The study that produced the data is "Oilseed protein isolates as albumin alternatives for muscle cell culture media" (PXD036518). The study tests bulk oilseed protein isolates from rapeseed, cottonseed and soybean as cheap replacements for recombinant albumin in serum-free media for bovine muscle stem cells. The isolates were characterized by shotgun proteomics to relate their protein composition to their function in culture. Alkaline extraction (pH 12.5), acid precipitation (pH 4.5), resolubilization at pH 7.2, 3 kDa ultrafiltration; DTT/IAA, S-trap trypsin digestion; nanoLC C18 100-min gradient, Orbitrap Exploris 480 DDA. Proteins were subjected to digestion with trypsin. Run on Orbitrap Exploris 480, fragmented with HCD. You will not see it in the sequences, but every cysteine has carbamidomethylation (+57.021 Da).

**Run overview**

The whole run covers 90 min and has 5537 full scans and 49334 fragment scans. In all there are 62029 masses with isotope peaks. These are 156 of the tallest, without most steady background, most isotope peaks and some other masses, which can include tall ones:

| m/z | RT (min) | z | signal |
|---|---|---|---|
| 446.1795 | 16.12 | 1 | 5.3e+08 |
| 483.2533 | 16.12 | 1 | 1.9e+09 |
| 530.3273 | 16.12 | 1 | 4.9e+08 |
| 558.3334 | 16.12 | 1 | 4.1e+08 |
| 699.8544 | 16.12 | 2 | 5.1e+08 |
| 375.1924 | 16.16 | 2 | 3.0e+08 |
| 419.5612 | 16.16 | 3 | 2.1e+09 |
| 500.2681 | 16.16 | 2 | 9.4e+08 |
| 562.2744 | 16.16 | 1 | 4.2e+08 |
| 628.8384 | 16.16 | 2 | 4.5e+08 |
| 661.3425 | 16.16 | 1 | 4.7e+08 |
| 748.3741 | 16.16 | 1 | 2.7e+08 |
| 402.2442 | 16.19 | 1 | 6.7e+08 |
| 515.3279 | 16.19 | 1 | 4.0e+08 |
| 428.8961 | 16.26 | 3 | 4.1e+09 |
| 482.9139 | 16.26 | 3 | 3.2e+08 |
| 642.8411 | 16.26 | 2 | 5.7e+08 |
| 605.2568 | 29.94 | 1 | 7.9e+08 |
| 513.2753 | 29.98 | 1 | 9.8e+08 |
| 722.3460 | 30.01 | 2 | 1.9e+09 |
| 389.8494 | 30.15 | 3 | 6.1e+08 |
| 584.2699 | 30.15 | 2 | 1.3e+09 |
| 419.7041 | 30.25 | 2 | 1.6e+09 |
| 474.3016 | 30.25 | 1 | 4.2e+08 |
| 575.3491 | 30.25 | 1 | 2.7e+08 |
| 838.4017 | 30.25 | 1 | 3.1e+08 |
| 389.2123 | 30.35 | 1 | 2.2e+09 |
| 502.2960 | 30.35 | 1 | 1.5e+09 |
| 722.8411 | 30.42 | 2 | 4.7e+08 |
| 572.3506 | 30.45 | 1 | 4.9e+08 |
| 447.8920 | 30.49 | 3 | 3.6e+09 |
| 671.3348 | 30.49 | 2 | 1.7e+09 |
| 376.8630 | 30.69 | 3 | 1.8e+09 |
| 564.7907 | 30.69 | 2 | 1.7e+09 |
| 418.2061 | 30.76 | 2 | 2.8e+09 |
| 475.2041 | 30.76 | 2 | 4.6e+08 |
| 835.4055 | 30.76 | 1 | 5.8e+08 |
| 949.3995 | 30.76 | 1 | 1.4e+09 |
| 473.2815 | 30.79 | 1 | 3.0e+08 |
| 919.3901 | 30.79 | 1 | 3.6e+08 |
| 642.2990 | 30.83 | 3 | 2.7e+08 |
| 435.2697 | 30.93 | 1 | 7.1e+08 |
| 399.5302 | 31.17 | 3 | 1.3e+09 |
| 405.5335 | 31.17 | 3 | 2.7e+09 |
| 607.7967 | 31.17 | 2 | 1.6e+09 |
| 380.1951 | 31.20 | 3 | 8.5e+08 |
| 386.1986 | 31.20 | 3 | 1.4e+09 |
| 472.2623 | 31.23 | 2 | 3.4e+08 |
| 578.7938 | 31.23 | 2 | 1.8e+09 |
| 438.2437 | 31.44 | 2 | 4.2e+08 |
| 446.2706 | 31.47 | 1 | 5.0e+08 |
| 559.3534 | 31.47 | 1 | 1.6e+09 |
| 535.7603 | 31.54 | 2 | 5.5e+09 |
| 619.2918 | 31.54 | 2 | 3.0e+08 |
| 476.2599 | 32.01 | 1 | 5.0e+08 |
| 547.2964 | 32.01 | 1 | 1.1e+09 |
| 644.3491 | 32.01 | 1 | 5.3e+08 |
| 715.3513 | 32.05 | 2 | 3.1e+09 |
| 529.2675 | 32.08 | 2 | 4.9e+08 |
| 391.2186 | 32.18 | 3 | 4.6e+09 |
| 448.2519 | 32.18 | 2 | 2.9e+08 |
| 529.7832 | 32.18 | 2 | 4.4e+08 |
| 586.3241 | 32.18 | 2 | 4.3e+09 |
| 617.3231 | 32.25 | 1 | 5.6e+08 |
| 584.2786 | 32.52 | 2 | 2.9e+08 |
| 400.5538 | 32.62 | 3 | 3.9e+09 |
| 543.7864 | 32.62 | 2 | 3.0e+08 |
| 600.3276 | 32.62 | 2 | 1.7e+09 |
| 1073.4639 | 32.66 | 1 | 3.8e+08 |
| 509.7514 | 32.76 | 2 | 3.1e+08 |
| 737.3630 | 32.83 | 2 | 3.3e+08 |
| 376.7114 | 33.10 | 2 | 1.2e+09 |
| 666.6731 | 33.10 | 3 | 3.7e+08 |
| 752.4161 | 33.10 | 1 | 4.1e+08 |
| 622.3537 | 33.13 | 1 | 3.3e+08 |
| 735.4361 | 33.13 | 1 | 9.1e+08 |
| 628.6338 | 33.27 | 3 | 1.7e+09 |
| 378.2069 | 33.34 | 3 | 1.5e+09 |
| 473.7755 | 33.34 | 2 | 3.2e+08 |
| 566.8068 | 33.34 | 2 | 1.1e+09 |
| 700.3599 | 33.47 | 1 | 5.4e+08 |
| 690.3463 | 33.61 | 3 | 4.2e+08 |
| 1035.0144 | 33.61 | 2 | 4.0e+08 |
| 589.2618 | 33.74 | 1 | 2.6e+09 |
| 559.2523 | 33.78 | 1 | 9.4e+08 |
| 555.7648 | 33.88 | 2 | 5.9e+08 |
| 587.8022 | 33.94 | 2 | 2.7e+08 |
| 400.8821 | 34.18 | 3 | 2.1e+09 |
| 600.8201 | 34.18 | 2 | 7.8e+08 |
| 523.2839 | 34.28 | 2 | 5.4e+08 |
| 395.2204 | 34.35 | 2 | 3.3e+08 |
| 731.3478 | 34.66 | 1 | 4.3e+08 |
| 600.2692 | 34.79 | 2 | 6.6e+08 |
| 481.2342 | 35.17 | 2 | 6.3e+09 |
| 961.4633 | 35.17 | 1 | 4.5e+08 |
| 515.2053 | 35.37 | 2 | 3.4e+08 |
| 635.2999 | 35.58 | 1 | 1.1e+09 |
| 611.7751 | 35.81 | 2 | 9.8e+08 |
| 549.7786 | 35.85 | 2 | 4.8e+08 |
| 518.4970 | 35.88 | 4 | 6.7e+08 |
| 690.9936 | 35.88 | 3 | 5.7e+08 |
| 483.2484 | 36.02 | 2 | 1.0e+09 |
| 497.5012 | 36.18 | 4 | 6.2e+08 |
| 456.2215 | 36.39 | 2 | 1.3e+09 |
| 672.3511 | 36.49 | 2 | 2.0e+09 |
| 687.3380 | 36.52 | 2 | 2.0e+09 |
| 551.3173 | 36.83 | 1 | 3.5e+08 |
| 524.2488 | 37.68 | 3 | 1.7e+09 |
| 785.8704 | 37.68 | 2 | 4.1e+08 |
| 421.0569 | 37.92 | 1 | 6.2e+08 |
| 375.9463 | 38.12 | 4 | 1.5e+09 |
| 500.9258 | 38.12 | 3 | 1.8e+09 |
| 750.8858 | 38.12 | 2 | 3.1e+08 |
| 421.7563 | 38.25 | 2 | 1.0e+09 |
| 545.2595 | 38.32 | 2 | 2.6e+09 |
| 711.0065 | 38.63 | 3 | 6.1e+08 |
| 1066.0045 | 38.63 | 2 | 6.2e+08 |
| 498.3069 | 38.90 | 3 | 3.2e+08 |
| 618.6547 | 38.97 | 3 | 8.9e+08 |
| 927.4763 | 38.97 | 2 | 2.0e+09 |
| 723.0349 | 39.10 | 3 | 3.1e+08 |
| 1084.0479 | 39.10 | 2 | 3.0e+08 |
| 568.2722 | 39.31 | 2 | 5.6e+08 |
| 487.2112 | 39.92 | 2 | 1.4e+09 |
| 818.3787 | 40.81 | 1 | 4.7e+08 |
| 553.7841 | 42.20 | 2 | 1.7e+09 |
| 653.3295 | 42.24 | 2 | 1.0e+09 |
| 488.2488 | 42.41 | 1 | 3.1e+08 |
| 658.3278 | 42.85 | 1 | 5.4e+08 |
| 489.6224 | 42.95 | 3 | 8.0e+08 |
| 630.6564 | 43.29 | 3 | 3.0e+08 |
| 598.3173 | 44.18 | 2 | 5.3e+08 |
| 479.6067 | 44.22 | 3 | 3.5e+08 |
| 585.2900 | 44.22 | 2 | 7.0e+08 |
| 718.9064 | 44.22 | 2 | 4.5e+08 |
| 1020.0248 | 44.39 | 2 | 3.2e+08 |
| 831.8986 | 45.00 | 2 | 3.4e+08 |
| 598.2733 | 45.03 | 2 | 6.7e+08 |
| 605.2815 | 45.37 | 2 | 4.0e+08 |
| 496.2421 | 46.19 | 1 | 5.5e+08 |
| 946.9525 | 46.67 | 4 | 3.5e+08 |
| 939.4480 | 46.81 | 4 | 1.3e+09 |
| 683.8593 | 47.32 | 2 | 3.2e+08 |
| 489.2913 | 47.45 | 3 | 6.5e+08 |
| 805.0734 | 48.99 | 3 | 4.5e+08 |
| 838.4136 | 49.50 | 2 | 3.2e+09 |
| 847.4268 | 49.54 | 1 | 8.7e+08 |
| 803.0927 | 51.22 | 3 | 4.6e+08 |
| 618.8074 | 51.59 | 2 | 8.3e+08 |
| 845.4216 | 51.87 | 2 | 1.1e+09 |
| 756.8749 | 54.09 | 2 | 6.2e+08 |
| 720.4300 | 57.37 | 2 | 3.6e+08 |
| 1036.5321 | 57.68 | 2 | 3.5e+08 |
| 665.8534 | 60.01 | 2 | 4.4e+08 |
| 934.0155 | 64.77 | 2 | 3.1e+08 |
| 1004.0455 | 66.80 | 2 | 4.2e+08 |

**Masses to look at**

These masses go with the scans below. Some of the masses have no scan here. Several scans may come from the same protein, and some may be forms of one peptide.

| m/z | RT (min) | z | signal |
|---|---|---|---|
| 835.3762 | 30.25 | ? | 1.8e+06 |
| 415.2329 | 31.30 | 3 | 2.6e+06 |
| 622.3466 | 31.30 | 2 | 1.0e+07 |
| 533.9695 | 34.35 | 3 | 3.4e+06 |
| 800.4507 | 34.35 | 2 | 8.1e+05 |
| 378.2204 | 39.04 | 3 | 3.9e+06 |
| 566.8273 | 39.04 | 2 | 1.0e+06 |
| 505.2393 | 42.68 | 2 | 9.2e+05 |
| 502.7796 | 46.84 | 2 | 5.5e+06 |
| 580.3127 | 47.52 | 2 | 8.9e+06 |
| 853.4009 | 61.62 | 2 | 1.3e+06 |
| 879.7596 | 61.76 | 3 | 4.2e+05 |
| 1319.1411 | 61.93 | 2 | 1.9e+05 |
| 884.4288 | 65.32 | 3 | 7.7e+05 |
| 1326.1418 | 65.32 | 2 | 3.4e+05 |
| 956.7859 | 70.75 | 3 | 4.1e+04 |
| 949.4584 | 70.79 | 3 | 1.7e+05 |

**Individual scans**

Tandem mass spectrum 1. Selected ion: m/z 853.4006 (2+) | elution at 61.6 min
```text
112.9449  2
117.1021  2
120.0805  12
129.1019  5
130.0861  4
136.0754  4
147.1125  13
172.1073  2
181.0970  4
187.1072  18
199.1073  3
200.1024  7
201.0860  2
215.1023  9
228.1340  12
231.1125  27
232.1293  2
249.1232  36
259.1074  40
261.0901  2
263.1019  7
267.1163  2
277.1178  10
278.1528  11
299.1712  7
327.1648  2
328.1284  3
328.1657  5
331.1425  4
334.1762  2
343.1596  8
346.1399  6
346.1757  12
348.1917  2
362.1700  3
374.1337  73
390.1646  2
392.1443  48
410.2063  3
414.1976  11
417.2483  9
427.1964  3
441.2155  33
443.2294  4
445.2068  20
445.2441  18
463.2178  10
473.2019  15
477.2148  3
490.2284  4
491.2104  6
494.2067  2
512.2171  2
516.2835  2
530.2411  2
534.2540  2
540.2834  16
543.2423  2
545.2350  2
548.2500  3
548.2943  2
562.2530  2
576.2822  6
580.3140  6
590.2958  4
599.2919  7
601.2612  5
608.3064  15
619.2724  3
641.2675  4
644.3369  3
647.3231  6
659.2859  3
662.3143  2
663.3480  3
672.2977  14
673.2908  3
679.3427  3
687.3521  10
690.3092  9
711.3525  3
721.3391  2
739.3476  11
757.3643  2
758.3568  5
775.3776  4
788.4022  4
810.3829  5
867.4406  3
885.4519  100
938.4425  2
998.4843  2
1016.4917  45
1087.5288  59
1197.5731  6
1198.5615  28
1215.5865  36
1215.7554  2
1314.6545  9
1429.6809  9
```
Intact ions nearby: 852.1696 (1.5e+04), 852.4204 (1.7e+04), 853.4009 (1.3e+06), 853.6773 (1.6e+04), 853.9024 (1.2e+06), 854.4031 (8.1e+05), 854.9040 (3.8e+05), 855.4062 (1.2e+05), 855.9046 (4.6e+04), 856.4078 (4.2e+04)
Annotation: 120.0805: Imm-F, 129.1019: y1-H2O, 130.0861: y1-NH3, 136.0754: Imm-Y, 147.1125: y1, 172.1073: internal QA-CO, 181.0970: internal PT-H2O, 187.1072: internal DV-CO, 199.1073: internal PT, 200.1024: internal QA, 215.1023: internal DV, 228.1340: internal VQ, 249.1232: a2, 259.1074: b2-H2O, 263.1019: internal FD, 277.1178: b2, 278.1528: y2, 299.1712: internal VQA, 328.1657: internal PTF-H2O, 331.1425: internal QAM, 343.1596: internal DVQ, 346.1757: internal PTF, 348.1917: internal TFV, 362.1700: internal FDV, 374.1337: b3-H2O, 392.1443: b3, 410.2063: internal FVY, 414.1976: internal DVQA, 441.2155: y3, 443.2294: y7++, 445.2441: internal PTFV, 463.2178: a4, 473.2019: b4-H2O, 477.2148: internal MPTF, 490.2284: internal FDVQ, 491.2104: b4, 540.2834: y4, 599.2919: y10-H2O++, 601.2612: b5-H2O, 608.3064: internal PTFVY, 619.2724: b5, 662.3143: a6, 672.2977: b6-H2O, 687.3521: y5, 690.3092: b6, 739.3476: internal PTFVYM, 788.4022: y6, 867.4406: y7-H2O, 885.4519: y7, 998.4843: y8-H2O, 1016.4917: y8, 1087.5288: y9, 1197.5731: y10-H2O, 1198.5615: y10-NH3, 1215.5865: y10, 1314.6545: y11, 1429.6809: y12
Proposed sequence: EFDVQAMPTFVYMK
P(correct): 99%
From: Thioredoxin H-type 1 (THL-1, P68177)

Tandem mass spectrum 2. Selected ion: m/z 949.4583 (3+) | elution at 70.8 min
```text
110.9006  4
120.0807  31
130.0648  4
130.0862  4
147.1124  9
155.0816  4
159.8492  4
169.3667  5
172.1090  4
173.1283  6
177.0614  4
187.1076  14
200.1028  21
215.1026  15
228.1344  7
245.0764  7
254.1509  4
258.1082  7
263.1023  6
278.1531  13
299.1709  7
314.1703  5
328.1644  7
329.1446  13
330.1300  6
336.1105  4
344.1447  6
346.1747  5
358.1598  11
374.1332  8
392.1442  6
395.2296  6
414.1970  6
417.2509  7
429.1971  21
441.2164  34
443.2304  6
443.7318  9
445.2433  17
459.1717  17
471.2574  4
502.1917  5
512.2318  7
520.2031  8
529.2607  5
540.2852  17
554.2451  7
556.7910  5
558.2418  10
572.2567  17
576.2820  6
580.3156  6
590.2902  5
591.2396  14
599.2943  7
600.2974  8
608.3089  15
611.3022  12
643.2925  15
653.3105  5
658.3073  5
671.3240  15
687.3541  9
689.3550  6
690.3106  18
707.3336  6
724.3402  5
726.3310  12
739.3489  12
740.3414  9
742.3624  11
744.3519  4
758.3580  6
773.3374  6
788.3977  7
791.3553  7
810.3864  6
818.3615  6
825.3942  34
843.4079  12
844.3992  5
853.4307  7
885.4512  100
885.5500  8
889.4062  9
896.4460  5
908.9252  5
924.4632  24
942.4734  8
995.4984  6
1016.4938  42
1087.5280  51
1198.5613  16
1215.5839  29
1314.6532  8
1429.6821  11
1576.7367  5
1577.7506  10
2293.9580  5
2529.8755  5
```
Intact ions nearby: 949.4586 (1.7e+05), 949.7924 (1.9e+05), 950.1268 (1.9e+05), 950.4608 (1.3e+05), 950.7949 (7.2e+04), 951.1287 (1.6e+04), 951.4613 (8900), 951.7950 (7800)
Against scan 1, this peptide measures about 1140.57 Da heavier. Shared peaks include scan 1's y6, y7, y7++, y8, y9, y10, y11 and y12.
Annotation: 120.0807: Imm-F, 130.0862: y1-NH3, 147.1124: y1, 172.1090: internal AQ-CO, 187.1076: a2, 200.1028: internal AQ, 215.1026: b2, 228.1344: internal VQ, 245.0764: internal DE, 258.1082: internal QE, 263.1023: internal FD, 278.1531: y2, 299.1709: internal VAQ, 314.1703: b3, 328.1644: internal PTF-H2O, 329.1446: internal AQE, 330.1300: internal DVD, 344.1447: internal VDE, 346.1747: internal PTF, 358.1598: internal DEL, 374.1332: internal EFD-H2O, 392.1442: internal EFD, 414.1970: internal DVQA, 429.1971: b4, 441.2164: y3, 443.2304: y7++, 445.2433: internal PTFV, 459.1717: internal DVDE, 520.2031: internal QEFD, 540.2852: y4, 558.2418: b5, 599.2943: y10-H2O++, 608.3089: internal PTFVY, 653.3105: b6-H2O, 671.3240: b6, 687.3541: y5, 739.3489: internal PTFVYM, 742.3624: b7, 788.3977: y6, 825.3942: b8-H2O, 843.4079: b8, 844.3992: y14-H2O++, 885.4512: y7, 908.9252: y15-NH3++, 924.4632: b9-H2O, 942.4734: b9, 995.4984: b10-H2O, 1016.4938: y8, 1087.5280: y9, 1198.5613: y10-NH3, 1215.5839: y10, 1314.6532: y11, 1429.6821: y12, 1576.7367: y13, 1577.7506: y13 isotope
Proposed sequence: VDVDELATVAQEFDVQAMPTFVYMK
P(correct): 99%
From: Thioredoxin H-type 1 (THL-1, P68177)

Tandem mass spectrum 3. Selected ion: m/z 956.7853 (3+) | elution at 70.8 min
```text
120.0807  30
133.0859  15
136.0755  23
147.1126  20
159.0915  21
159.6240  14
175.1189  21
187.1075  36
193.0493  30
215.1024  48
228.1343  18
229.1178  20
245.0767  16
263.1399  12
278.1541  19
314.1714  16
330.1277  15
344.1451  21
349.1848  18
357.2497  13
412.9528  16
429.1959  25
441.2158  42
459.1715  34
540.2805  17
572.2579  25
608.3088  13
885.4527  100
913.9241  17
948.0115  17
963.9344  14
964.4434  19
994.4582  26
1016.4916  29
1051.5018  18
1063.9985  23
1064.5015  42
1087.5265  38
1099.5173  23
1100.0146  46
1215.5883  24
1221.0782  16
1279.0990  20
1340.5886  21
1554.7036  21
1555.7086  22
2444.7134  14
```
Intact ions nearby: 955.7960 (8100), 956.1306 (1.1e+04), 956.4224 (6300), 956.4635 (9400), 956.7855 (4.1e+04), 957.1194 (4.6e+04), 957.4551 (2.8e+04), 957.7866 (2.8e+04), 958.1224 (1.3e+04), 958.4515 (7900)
Against scan 2, the neutral mass is about 21.98 Da heavier. Recurring here: that scan's y1, y2, y3, y4, y7, y8, y9 and y10.
Annotation: 120.0807: Imm-F, 136.0755: Imm-Y, 147.1126: y1, 187.1075: a2, 215.1024: b2, 228.1343: internal VQ, 245.0767: internal DE, 263.1399: internal VY, 278.1541: y2, 314.1714: b3, 330.1277: internal DVD, 344.1451: internal VDE, 429.1959: b4, 441.2158: y3, 459.1715: internal DVDE, 540.2805: y4, 608.3088: internal PTFVY, 885.4527: y7, 963.9344: y16++, 964.4434: y16++ isotope, 1016.4916: y8, 1063.9985: y18++, 1064.5015: y18++ isotope, 1087.5265: y9, 1099.5173: y19++, 1100.0146: y19++ isotope, 1215.5883: y10, 1554.7036: b14, 1555.7086: b14 isotope
Proposed sequence: VDVDELATVAQEFDVQAMPTFVYMK plus a sodium ion in place of a proton (+21.982 Da), site not determined
P(correct): 90%
From: Thioredoxin H-type 1 (THL-1, P68177)

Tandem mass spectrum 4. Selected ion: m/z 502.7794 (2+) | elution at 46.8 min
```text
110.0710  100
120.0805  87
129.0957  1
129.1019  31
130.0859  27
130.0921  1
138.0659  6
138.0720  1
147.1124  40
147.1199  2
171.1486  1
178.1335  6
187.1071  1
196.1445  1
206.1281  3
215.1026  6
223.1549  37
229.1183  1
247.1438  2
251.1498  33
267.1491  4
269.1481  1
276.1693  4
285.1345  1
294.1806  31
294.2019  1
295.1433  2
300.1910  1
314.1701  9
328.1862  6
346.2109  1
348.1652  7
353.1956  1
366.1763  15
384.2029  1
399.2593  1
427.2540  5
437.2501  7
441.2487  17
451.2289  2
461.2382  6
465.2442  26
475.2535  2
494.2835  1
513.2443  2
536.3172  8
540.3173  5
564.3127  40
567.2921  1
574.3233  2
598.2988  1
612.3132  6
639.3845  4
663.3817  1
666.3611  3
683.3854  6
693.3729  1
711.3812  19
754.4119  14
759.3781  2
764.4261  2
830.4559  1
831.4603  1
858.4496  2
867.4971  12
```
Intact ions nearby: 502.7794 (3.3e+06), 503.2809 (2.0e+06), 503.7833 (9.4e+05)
Annotation: 110.0710: Imm-H, 120.0805: Imm-F, 129.1019: y1-H2O, 130.0859: y1-NH3, 147.1124: y1, 187.1071: internal DV-CO, 215.1026: internal DV, 223.1549: a2, 229.1183: internal LD, 247.1438: internal VF, 251.1498: b2, 267.1491: internal FF-CO, 276.1693: y2-H2O, 294.1806: y2, 295.1433: internal FF, 314.1701: internal DVV, 328.1862: internal LDV, 346.2109: internal VVF, 348.1652: b3-H2O, 366.1763: b3, 427.2540: internal LDVV, 437.2501: a4, 441.2487: y3, 461.2382: internal DVVF, 465.2442: b4, 536.3172: a5, 540.3173: y4, 564.3127: b5, 639.3845: y5, 683.3854: a6, 693.3729: b6-H2O, 711.3812: b6, 754.4119: y6, 830.4559: a7, 858.4496: b7, 867.4971: y7
Proposed sequence: HLDVVFFK
P(correct): 99%
From: Thioredoxin H-type 1 (THL-1, P68177)

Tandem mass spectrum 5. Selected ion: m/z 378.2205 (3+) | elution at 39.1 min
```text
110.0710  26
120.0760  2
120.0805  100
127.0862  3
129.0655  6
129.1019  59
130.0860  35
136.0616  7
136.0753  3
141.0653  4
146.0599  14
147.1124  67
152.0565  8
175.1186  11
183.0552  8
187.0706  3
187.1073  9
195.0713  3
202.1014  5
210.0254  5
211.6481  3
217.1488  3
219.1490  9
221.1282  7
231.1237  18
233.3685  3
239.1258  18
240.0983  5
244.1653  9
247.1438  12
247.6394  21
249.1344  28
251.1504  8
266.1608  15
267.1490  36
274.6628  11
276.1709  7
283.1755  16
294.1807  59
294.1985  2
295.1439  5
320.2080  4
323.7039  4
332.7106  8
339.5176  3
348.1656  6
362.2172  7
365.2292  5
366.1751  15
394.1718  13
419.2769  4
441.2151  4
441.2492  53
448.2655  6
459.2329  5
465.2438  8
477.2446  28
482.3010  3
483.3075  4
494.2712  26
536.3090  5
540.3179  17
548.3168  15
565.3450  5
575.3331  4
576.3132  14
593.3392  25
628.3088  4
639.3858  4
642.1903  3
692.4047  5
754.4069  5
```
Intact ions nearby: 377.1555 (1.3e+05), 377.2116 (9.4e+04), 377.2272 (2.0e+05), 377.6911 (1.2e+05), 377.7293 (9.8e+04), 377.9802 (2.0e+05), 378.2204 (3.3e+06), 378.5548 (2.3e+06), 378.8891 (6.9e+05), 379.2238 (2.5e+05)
Relative to scan 4, this peptide measures about 128.10 Da heavier. Shared peaks include scan 4's y1, y2, y3, y4, y5 and y6. Moved by the same mass: scan 4's b3 to 494.2712 (b4 here), b4 to 593.3392 (b5 here), b5 to 692.4047 (b6 here).
Annotation: 110.0710: Imm-H, 120.0805: Imm-F, 129.1019: y1-H2O, 130.0860: y1-NH3, 147.1124: y1, 219.1490: internal VF-CO, 221.1282: y3++, 239.1258: b4-NH3++, 247.1438: internal VF, 247.6394: b4++, 249.1344: b2-NH3, 251.1504: internal HL, 266.1608: b2, 267.1490: internal FF-CO, 276.1709: y2-H2O, 294.1807: y2, 295.1439: internal FF, 362.2172: b3-NH3, 366.1751: internal HLD, 441.2492: y3, 465.2438: internal HLDV, 477.2446: b4-NH3, 494.2712: b4, 540.3179: y4, 565.3450: a5, 575.3331: b5-H2O, 576.3132: b5-NH3, 593.3392: b5, 639.3858: y5, 692.4047: b6, 754.4069: y6
Proposed sequence: KHLDVVFFK
P(correct): 99%
From: Thioredoxin H-type 1 (THL-1, P68177)

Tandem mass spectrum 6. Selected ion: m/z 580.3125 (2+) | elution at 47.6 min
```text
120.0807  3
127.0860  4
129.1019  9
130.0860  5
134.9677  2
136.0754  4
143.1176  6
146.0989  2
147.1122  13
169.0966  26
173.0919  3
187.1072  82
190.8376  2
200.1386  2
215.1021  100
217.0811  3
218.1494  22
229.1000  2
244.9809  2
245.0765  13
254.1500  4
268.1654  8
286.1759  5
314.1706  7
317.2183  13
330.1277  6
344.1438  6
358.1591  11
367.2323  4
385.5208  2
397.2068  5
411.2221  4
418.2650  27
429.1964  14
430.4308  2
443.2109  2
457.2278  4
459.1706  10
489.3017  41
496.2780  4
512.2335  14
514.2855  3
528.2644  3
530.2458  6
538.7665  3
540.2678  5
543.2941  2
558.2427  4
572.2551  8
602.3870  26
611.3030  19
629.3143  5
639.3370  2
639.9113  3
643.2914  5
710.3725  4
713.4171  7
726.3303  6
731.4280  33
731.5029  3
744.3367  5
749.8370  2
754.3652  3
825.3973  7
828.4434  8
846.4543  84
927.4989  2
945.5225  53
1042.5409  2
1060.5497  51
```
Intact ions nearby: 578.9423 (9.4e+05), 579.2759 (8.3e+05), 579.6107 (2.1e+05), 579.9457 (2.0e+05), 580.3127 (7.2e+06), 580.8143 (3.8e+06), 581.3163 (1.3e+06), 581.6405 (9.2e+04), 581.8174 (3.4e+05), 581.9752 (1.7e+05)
Annotation: 129.1019: y1-H2O, 130.0860: y1-NH3, 147.1122: y1, 173.0919: internal AT, 187.1072: a2, 200.1386: y2-H2O, 215.1021: b2, 217.0811: internal DE-CO, 218.1494: y2, 245.0765: internal DE, 286.1759: a3, 314.1706: b3, 317.2183: y3, 330.1277: internal DVD, 344.1438: internal VDE, 358.1591: internal DEL, 418.2650: y4, 429.1964: b4, 457.2278: internal VDEL, 459.1706: internal DVDE, 489.3017: y5, 530.2458: a5, 558.2427: b5, 602.3870: y6, 713.4171: y7-H2O, 731.4280: y7, 825.3973: b8-H2O, 828.4434: y8-H2O, 846.4543: y8, 945.5225: y9, 1042.5409: y10-H2O, 1060.5497: y10
Proposed sequence: VDVDELATVAK
P(correct): 99%
From: a variant or close relative of Thioredoxin H-type 1 (THL-1, P68177)

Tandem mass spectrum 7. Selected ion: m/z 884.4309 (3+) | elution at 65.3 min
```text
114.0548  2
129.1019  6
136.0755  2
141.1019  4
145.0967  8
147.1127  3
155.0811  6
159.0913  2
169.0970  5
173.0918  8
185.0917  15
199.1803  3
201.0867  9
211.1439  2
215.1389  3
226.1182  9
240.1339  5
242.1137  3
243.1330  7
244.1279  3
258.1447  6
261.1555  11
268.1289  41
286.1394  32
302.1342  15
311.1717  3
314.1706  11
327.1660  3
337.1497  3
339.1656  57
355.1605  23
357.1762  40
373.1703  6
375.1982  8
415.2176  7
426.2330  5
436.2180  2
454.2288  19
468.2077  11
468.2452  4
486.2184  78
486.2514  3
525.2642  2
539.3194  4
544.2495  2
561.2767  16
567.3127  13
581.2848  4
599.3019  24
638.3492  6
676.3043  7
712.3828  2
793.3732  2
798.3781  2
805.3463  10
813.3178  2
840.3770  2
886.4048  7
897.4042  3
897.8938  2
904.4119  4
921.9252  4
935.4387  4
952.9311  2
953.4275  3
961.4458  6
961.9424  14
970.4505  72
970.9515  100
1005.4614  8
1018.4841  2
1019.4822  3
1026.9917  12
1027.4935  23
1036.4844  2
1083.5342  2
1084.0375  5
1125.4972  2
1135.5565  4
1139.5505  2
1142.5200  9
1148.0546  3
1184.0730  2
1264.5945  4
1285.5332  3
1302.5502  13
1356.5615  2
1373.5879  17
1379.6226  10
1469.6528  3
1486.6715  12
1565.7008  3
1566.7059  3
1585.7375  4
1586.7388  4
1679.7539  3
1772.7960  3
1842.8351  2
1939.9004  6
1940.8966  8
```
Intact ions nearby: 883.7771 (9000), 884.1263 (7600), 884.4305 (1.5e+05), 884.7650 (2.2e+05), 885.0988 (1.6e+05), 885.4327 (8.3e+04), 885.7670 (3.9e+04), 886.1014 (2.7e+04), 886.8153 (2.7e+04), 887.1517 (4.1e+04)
Annotation: 114.0548: b1, 129.1019: y1-H2O, 141.1019: internal PA-CO, 145.0967: internal AT-CO, 147.1127: y1, 155.0811: internal AT-H2O, 159.0913: Imm-W, 169.0970: internal PA, 173.0918: internal AT, 185.0917: b2, 201.0867: internal AE, 211.1439: internal IP, 215.1389: internal EL-CO, 226.1182: internal PAG, 243.1330: internal EL, 244.1279: y2-NH3, 258.1447: a3, 261.1555: y2, 268.1289: b3-H2O, 286.1394: b3, 302.1342: internal TAE, 314.1706: internal AEL, 339.1656: b4-H2O, 355.1605: internal PAGE, 357.1762: b4, 373.1703: internal ATAE, 375.1982: y3, 415.2176: internal TAEL, 454.2288: internal PAGEV, 468.2077: b5-H2O, 486.2184: b5, 544.2495: y4-NH3, 561.2767: y4, 567.3127: internal PAGEVI, 599.3019: b6, 676.3043: y5, 712.3828: b7, 793.3732: y13++, 805.3463: y6, 886.4048: y15++, 904.4119: y7, 921.9252: y16++, 961.4458: y17-H2O++, 961.9424: y17-NH3++, 970.4505: y17++, 970.9515: y17++ isotope, 1005.4614: y8, 1018.4841: y18-NH3++, 1026.9917: y18++, 1027.4935: y18++ isotope, 1083.5342: y19++, 1084.0375: y19++ isotope, 1125.4972: y9-NH3, 1139.5505: y20-NH3++, 1142.5200: y9, 1148.0546: y20++, 1285.5332: y10-NH3, 1302.5502: y10, 1356.5615: y11-NH3, 1373.5879: y11, 1469.6528: y12-NH3, 1486.6715: y12, 1585.7375: y13, 1586.7388: y13 isotope, 1842.8351: y16, 1939.9004: y17, 1940.8966: y17 isotope
Proposed sequence: [Acetyl]-AATAELIPAGEVIACHTVEDWNNK
P(correct): 99%
From: a variant or close relative of Thioredoxin H-type 1 (THL-1, P68177)

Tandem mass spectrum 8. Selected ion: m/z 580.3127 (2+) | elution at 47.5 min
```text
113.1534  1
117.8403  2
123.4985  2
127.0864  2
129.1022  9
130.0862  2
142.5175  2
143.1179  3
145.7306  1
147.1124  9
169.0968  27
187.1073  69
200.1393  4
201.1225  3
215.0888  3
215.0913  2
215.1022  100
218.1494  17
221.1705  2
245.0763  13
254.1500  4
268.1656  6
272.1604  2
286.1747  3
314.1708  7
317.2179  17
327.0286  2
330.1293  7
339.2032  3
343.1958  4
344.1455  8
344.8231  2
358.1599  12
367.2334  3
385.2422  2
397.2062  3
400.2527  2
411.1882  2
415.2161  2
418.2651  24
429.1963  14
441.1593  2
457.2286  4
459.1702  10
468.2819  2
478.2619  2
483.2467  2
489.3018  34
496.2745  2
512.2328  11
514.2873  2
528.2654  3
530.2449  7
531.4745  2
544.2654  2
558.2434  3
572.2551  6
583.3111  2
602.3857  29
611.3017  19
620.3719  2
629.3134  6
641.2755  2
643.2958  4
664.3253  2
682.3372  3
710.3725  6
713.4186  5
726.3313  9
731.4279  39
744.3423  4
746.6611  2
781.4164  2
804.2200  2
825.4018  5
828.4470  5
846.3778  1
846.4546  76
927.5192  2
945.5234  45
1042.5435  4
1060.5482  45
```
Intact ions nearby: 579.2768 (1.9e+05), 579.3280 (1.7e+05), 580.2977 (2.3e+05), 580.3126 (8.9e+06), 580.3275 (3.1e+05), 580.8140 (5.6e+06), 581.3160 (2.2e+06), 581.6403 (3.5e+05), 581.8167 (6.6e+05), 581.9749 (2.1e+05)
Same precursor as scan 6 and at about the same time. Recurring here: that scan's y3, y4, y5, y6, y7, y8, y9 and y10.
Annotation: 129.1022: y1-H2O, 130.0862: y1-NH3, 147.1124: y1, 187.1073: a2, 200.1393: y2-H2O, 201.1225: y2-NH3, 215.1022: b2, 218.1494: y2, 245.0763: internal DE, 254.1500: internal ATV-H2O, 272.1604: internal ATV, 286.1747: a3, 314.1708: b3, 317.2179: y3, 330.1293: internal DVD, 343.1958: internal ATVA, 344.1455: internal VDE, 358.1599: internal DEL, 385.2422: internal LATV, 400.2527: y4-H2O, 411.1882: b4-H2O, 415.2161: y8-NH3++, 418.2651: y4, 429.1963: b4, 457.2286: internal VDEL, 459.1702: internal DVDE, 489.3018: y5, 530.2449: a5, 558.2434: b5, 602.3857: y6, 713.4186: y7-H2O, 731.4279: y7, 825.4018: b8-H2O, 828.4470: y8-H2O, 846.4546: y8, 927.5192: y9-H2O, 945.5234: y9, 1042.5435: y10-H2O, 1060.5482: y10
Proposed sequence: VDVDELATVAK
P(correct): 99%
From: a variant or close relative of Thioredoxin H-type 1 (THL-1, P68177)

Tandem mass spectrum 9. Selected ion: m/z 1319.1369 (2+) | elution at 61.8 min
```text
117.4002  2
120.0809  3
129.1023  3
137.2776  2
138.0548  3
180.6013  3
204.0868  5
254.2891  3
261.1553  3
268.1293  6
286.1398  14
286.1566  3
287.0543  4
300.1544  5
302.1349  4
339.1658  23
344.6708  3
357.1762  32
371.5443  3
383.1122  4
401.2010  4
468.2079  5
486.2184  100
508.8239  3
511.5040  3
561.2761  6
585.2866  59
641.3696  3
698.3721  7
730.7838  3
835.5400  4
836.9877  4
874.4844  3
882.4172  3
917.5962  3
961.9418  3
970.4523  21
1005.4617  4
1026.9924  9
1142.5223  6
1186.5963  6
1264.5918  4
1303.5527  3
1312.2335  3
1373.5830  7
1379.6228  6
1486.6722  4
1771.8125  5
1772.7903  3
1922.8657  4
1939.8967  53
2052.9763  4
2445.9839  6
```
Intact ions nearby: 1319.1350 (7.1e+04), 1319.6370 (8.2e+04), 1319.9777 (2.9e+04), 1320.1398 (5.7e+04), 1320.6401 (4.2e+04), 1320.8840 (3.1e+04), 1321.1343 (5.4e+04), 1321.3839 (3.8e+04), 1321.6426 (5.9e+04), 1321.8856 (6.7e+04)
Annotation: 129.1023: y1-H2O, 261.1553: y2, 268.1293: b3-H2O, 286.1398: b3, 300.1544: internal AEV, 302.1349: internal TAE, 339.1658: b4-H2O, 357.1762: b4, 401.2010: internal TAEV, 468.2079: b5-H2O, 486.2184: b5, 561.2761: y4, 585.2866: b6, 698.3721: b7, 961.9418: y17-NH3++, 970.4523: y17++, 1005.4617: y8, 1026.9924: y18++, 1142.5223: y9, 1373.5830: y11, 1486.6722: y12, 1771.8125: y15, 1922.8657: y17-NH3, 1939.8967: y17, 2052.9763: y18
Proposed sequence: [Acetyl]-AATAEVIPAGEVIACHTVEDWNNK
P(correct): 99%
From: Thioredoxin H-type 1 (THL-1, P68177)

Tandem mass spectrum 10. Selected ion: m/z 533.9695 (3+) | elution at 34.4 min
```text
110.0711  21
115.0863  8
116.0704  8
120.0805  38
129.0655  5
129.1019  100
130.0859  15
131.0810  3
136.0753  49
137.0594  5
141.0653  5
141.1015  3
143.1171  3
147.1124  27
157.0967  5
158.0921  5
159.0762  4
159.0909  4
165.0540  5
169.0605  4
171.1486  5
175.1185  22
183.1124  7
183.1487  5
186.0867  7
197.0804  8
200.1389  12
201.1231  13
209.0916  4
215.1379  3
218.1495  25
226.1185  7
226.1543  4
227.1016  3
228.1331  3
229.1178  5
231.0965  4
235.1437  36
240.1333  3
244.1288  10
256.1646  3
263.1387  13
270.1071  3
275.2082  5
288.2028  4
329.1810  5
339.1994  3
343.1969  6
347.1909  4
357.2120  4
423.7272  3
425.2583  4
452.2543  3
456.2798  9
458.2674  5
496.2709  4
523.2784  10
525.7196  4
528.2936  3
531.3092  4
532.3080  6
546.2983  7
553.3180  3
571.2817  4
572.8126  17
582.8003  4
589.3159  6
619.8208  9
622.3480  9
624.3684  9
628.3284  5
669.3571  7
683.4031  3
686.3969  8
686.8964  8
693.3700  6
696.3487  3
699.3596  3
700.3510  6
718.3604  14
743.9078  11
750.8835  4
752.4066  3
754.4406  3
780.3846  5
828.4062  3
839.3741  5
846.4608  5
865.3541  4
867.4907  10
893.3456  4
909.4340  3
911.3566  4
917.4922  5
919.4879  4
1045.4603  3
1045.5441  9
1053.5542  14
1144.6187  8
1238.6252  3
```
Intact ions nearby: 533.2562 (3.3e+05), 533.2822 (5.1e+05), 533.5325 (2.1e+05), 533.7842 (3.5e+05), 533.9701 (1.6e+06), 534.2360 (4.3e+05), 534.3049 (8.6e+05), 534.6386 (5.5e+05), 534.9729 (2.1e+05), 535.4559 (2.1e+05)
Annotation: 129.1019: y1-H2O, 130.0859: y1-NH3, 147.1124: y1, 200.1389: y2-H2O, 201.1231: a2, 218.1495: y2, 228.1331: internal VGA, 229.1178: b2, 256.1646: internal VVG, 329.1810: y3-H2O, 339.1994: b3-H2O, 343.1969: internal DKV, 347.1909: y3, 357.2120: b3, 423.7272: y7++, 456.2798: b4, 496.2709: y14+++, 523.2784: y10++, 528.2936: precursor-NH3+++, 572.8126: y11++, 589.3159: y5, 622.3480: y12++, 683.4031: b7, 686.3969: y13++, 686.8964: y13++ isotope, 700.3510: y6-H2O, 718.3604: y6, 743.9078: y14++, 754.4406: b8, 846.4608: y7, 917.4922: y8, 1045.5441: y10, 1144.6187: y11
Proposed sequence: LDKVVGAAKEEIEAK
P(correct): 99%
From: Thioredoxin H-type 1 (THL-1, P68177)

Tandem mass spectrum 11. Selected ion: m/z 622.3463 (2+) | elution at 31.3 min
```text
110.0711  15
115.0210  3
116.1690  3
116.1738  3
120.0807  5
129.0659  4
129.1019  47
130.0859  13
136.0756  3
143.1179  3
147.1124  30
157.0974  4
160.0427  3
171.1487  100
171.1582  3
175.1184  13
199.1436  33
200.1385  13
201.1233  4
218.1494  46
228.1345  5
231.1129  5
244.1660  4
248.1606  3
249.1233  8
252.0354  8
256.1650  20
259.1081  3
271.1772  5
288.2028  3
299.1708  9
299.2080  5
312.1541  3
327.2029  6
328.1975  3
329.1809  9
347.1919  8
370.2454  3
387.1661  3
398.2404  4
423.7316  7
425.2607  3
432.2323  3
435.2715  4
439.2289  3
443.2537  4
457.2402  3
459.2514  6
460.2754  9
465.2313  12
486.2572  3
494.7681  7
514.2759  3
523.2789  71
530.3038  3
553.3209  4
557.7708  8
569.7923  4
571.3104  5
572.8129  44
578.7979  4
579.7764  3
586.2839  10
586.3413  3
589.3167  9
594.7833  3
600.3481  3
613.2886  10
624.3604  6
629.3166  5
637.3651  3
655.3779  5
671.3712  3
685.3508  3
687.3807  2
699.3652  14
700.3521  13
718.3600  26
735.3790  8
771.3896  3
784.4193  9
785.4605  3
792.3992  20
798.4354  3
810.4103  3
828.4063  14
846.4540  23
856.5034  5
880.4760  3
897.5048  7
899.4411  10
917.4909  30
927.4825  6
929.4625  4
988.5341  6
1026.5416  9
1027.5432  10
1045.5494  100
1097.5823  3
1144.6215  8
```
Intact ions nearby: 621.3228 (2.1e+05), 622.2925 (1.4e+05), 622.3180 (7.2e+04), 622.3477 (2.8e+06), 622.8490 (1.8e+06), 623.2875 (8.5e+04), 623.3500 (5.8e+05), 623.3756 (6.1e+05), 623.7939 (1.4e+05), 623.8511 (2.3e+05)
Against scan 10, this peptide measures about 356.21 Da lighter. The peaks in common include scan 10's y6, y7, y7++, y8, y10, y10++, y11 and y11++. Moved by the same mass: scan 10's b7 to 327.2029 (b4 here), b8 to 398.2404 (b5 here).
Annotation: 129.0659: internal GA, 129.1019: y1-H2O, 130.0859: y1-NH3, 147.1124: y1, 157.0974: internal VG, 171.1487: a2, 199.1436: b2, 200.1385: y2-H2O, 201.1233: y2-NH3, 218.1494: y2, 228.1345: internal VGA, 256.1650: b3, 271.1772: internal AAK, 299.1708: internal VGAA, 299.2080: a4, 327.2029: b4, 328.1975: internal GAAK, 329.1809: y3-H2O, 347.1919: y3, 370.2454: a5, 398.2404: b5, 423.7316: y7++, 443.2537: y4-NH3, 459.2514: y8++, 460.2754: y4, 486.2572: y9-NH3++, 494.7681: y9++, 514.2759: y10-H2O++, 523.2789: y10++, 571.3104: y5-H2O, 572.8129: y11++, 589.3167: y5, 637.3651: b7-H2O, 655.3779: b7, 700.3521: y6-H2O, 718.3600: y6, 784.4193: b8, 846.4540: y7, 880.4760: b9-NH3, 897.5048: b9, 917.4909: y8, 988.5341: y9, 1026.5416: b10, 1027.5432: y10-H2O, 1045.5494: y10, 1097.5823: b11, 1144.6215: y11
Proposed sequence: VVGAAKEEIEAK
P(correct): 99%
From: Thioredoxin H-type 1 (THL-1, P68177)

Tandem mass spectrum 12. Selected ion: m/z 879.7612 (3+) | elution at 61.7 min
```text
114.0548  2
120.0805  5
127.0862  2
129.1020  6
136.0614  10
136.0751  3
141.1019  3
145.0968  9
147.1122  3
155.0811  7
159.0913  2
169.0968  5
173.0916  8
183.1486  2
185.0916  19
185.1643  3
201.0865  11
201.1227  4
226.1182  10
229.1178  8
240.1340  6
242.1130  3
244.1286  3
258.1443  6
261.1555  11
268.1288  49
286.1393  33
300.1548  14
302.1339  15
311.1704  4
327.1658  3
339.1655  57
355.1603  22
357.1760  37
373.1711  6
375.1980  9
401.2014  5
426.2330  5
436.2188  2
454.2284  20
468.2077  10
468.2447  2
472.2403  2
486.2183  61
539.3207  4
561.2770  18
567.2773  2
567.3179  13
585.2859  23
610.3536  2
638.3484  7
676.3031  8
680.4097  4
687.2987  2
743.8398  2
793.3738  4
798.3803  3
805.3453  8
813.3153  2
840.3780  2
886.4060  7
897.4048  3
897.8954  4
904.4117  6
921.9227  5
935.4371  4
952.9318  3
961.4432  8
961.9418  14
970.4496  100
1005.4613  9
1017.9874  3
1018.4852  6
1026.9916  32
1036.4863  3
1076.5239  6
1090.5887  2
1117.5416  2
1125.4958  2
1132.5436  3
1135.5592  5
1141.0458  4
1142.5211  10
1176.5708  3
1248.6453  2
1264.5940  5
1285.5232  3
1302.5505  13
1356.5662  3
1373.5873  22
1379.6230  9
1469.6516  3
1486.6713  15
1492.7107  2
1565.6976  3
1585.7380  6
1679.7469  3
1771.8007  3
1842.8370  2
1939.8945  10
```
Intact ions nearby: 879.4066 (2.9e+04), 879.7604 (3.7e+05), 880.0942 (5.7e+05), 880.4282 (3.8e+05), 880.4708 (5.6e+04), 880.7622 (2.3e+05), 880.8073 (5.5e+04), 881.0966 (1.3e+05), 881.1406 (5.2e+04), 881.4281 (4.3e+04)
Same neutral mass as scan 9, at another charge and at about the same time. Recurring here: scan 9's y8, y9, y11, y12, y15, y17, y17++ and y18++.
Annotation: 114.0548: b1, 129.1020: y1-H2O, 141.1019: internal PA-CO, 145.0968: internal AT-CO, 147.1122: y1, 155.0811: internal AT-H2O, 159.0913: Imm-W, 169.0968: internal PA, 173.0916: internal AT, 185.0916: b2, 201.0865: internal AE, 201.1227: internal TV, 226.1182: internal PAG, 229.1178: internal EV, 244.1286: y2-NH3, 258.1443: a3, 261.1555: y2, 268.1288: b3-H2O, 286.1393: b3, 300.1548: internal AEV, 302.1339: internal TAE, 339.1655: b4-H2O, 355.1603: internal PAGE, 357.1760: b4, 373.1711: internal ATAE, 375.1980: y3, 401.2014: internal TAEV, 454.2284: internal PAGEV, 468.2077: b5-H2O, 486.2183: b5, 561.2770: y4, 567.2773: b6-H2O, 585.2859: b6, 676.3031: y5, 687.2987: y11++, 743.8398: y12++, 793.3738: y13++, 805.3453: y6, 886.4060: y15++, 904.4117: y7, 921.9227: y16++, 961.4432: y17-H2O++, 961.9418: y17-NH3++, 970.4496: y17++, 1005.4613: y8, 1017.9874: y18-H2O++, 1018.4852: y18-NH3++, 1026.9916: y18++, 1076.5239: y19++, 1125.4958: y9-NH3, 1132.5436: y20-NH3++, 1141.0458: y20++, 1142.5211: y9, 1176.5708: y21++, 1285.5232: y10-NH3, 1302.5505: y10, 1356.5662: y11-NH3, 1373.5873: y11, 1469.6516: y12-NH3, 1486.6713: y12, 1585.7380: y13, 1771.8007: y15, 1842.8370: y16, 1939.8945: y17
Proposed sequence: [Acetyl]-AATAEVIPAGEVIACHTVEDWNNK
P(correct): 99%
From: Thioredoxin H-type 1 (THL-1, P68177)

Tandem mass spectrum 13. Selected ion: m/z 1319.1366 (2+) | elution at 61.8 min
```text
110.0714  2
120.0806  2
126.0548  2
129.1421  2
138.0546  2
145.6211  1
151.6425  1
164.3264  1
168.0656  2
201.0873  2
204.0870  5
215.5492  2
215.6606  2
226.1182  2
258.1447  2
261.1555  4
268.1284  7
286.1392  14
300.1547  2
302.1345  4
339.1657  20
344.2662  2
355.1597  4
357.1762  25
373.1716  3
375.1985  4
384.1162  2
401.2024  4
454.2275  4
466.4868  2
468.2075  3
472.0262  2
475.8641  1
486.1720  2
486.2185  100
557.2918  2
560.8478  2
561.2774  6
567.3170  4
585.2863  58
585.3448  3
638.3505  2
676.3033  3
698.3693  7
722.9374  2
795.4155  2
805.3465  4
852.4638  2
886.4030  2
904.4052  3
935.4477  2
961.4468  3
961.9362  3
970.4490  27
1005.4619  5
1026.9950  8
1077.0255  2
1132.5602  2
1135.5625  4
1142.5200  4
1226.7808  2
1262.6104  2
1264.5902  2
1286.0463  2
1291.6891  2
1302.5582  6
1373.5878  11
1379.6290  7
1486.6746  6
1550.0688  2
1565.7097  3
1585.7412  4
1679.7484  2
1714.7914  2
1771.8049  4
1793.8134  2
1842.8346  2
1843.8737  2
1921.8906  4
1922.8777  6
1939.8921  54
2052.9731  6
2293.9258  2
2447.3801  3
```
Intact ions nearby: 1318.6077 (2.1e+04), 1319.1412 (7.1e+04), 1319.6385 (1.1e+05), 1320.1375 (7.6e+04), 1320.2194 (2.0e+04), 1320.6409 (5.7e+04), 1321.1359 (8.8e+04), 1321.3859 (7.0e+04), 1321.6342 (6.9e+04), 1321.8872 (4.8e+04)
Same precursor as scan 9 and at about the same time. The peaks in common include scan 9's y9, y11, y12, y15, y17, y17++, y18 and y18++.
Annotation: 110.0714: Imm-H, 201.0873: internal AE, 226.1182: internal PAG, 258.1447: a3, 261.1555: y2, 268.1284: b3-H2O, 286.1392: b3, 300.1547: internal AEV, 302.1345: internal TAE, 339.1657: b4-H2O, 355.1597: internal PAGE, 357.1762: b4, 373.1716: internal ATAE, 375.1985: y3, 401.2024: internal TAEV, 454.2275: internal PAGEV, 468.2075: b5-H2O, 486.2185: b5, 557.2918: a6, 561.2774: y4, 567.3170: internal PAGEVI, 585.2863: b6, 676.3033: y5, 698.3693: b7, 795.4155: b8, 805.3465: y6, 886.4030: y15++, 961.4468: y17-H2O++, 961.9362: y17-NH3++, 970.4490: y17++, 1005.4619: y8, 1026.9950: y18++, 1142.5200: y9, 1262.6104: y23++, 1302.5582: y10, 1373.5878: y11, 1486.6746: y12, 1585.7412: y13, 1714.7914: y14, 1771.8049: y15, 1842.8346: y16, 1921.8906: y17-H2O, 1922.8777: y17-NH3, 1939.8921: y17, 2052.9731: y18
Proposed sequence: [Acetyl]-AATAEVIPAGEVIACHTVEDWNNK
P(correct): 99%
From: Thioredoxin H-type 1 (THL-1, P68177)

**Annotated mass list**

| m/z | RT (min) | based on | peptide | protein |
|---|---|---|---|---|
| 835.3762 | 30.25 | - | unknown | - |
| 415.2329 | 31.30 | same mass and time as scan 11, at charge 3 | VVGAAKEEIEAK | THL-1 |
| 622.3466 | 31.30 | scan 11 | VVGAAKEEIEAK | THL-1 |
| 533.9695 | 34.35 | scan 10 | LDKVVGAAKEEIEAK | THL-1 |
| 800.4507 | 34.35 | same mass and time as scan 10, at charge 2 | LDKVVGAAKEEIEAK | THL-1 |
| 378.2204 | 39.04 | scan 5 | KHLDVVFFK | THL-1 |
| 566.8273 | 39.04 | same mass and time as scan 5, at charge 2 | KHLDVVFFK | THL-1 |
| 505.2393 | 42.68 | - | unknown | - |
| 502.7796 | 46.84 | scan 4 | HLDVVFFK | THL-1 |
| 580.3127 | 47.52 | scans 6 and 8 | VDVDELATVAK | a variant or close relative of THL-1 |
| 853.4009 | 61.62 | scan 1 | EFDVQAMPTFVYMK | THL-1 |
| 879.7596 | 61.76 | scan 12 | [Acetyl]-AATAEVIPAGEVIACHTVEDWNNK | THL-1 |
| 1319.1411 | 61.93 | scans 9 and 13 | [Acetyl]-AATAEVIPAGEVIACHTVEDWNNK | THL-1 |
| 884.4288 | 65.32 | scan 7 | [Acetyl]-AATAELIPAGEVIACHTVEDWNNK | a variant or close relative of THL-1 |
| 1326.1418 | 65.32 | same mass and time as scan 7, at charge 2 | [Acetyl]-AATAELIPAGEVIACHTVEDWNNK | a variant or close relative of THL-1 |
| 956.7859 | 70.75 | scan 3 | VDVDELATVAQEFDVQAMPTFVYMK, carrying a sodium ion in place of a proton (+21.982 Da) at an undetermined site | THL-1 |
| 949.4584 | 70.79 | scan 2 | VDVDELATVAQEFDVQAMPTFVYMK | THL-1 |

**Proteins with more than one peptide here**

- Scans 1, 2, 3, 4, 5, 6, 7, 8, 9, 10, 11, 12 and 13: 9 peptides of Thioredoxin H-type 1 (THL-1, P68177) or of its close relatives.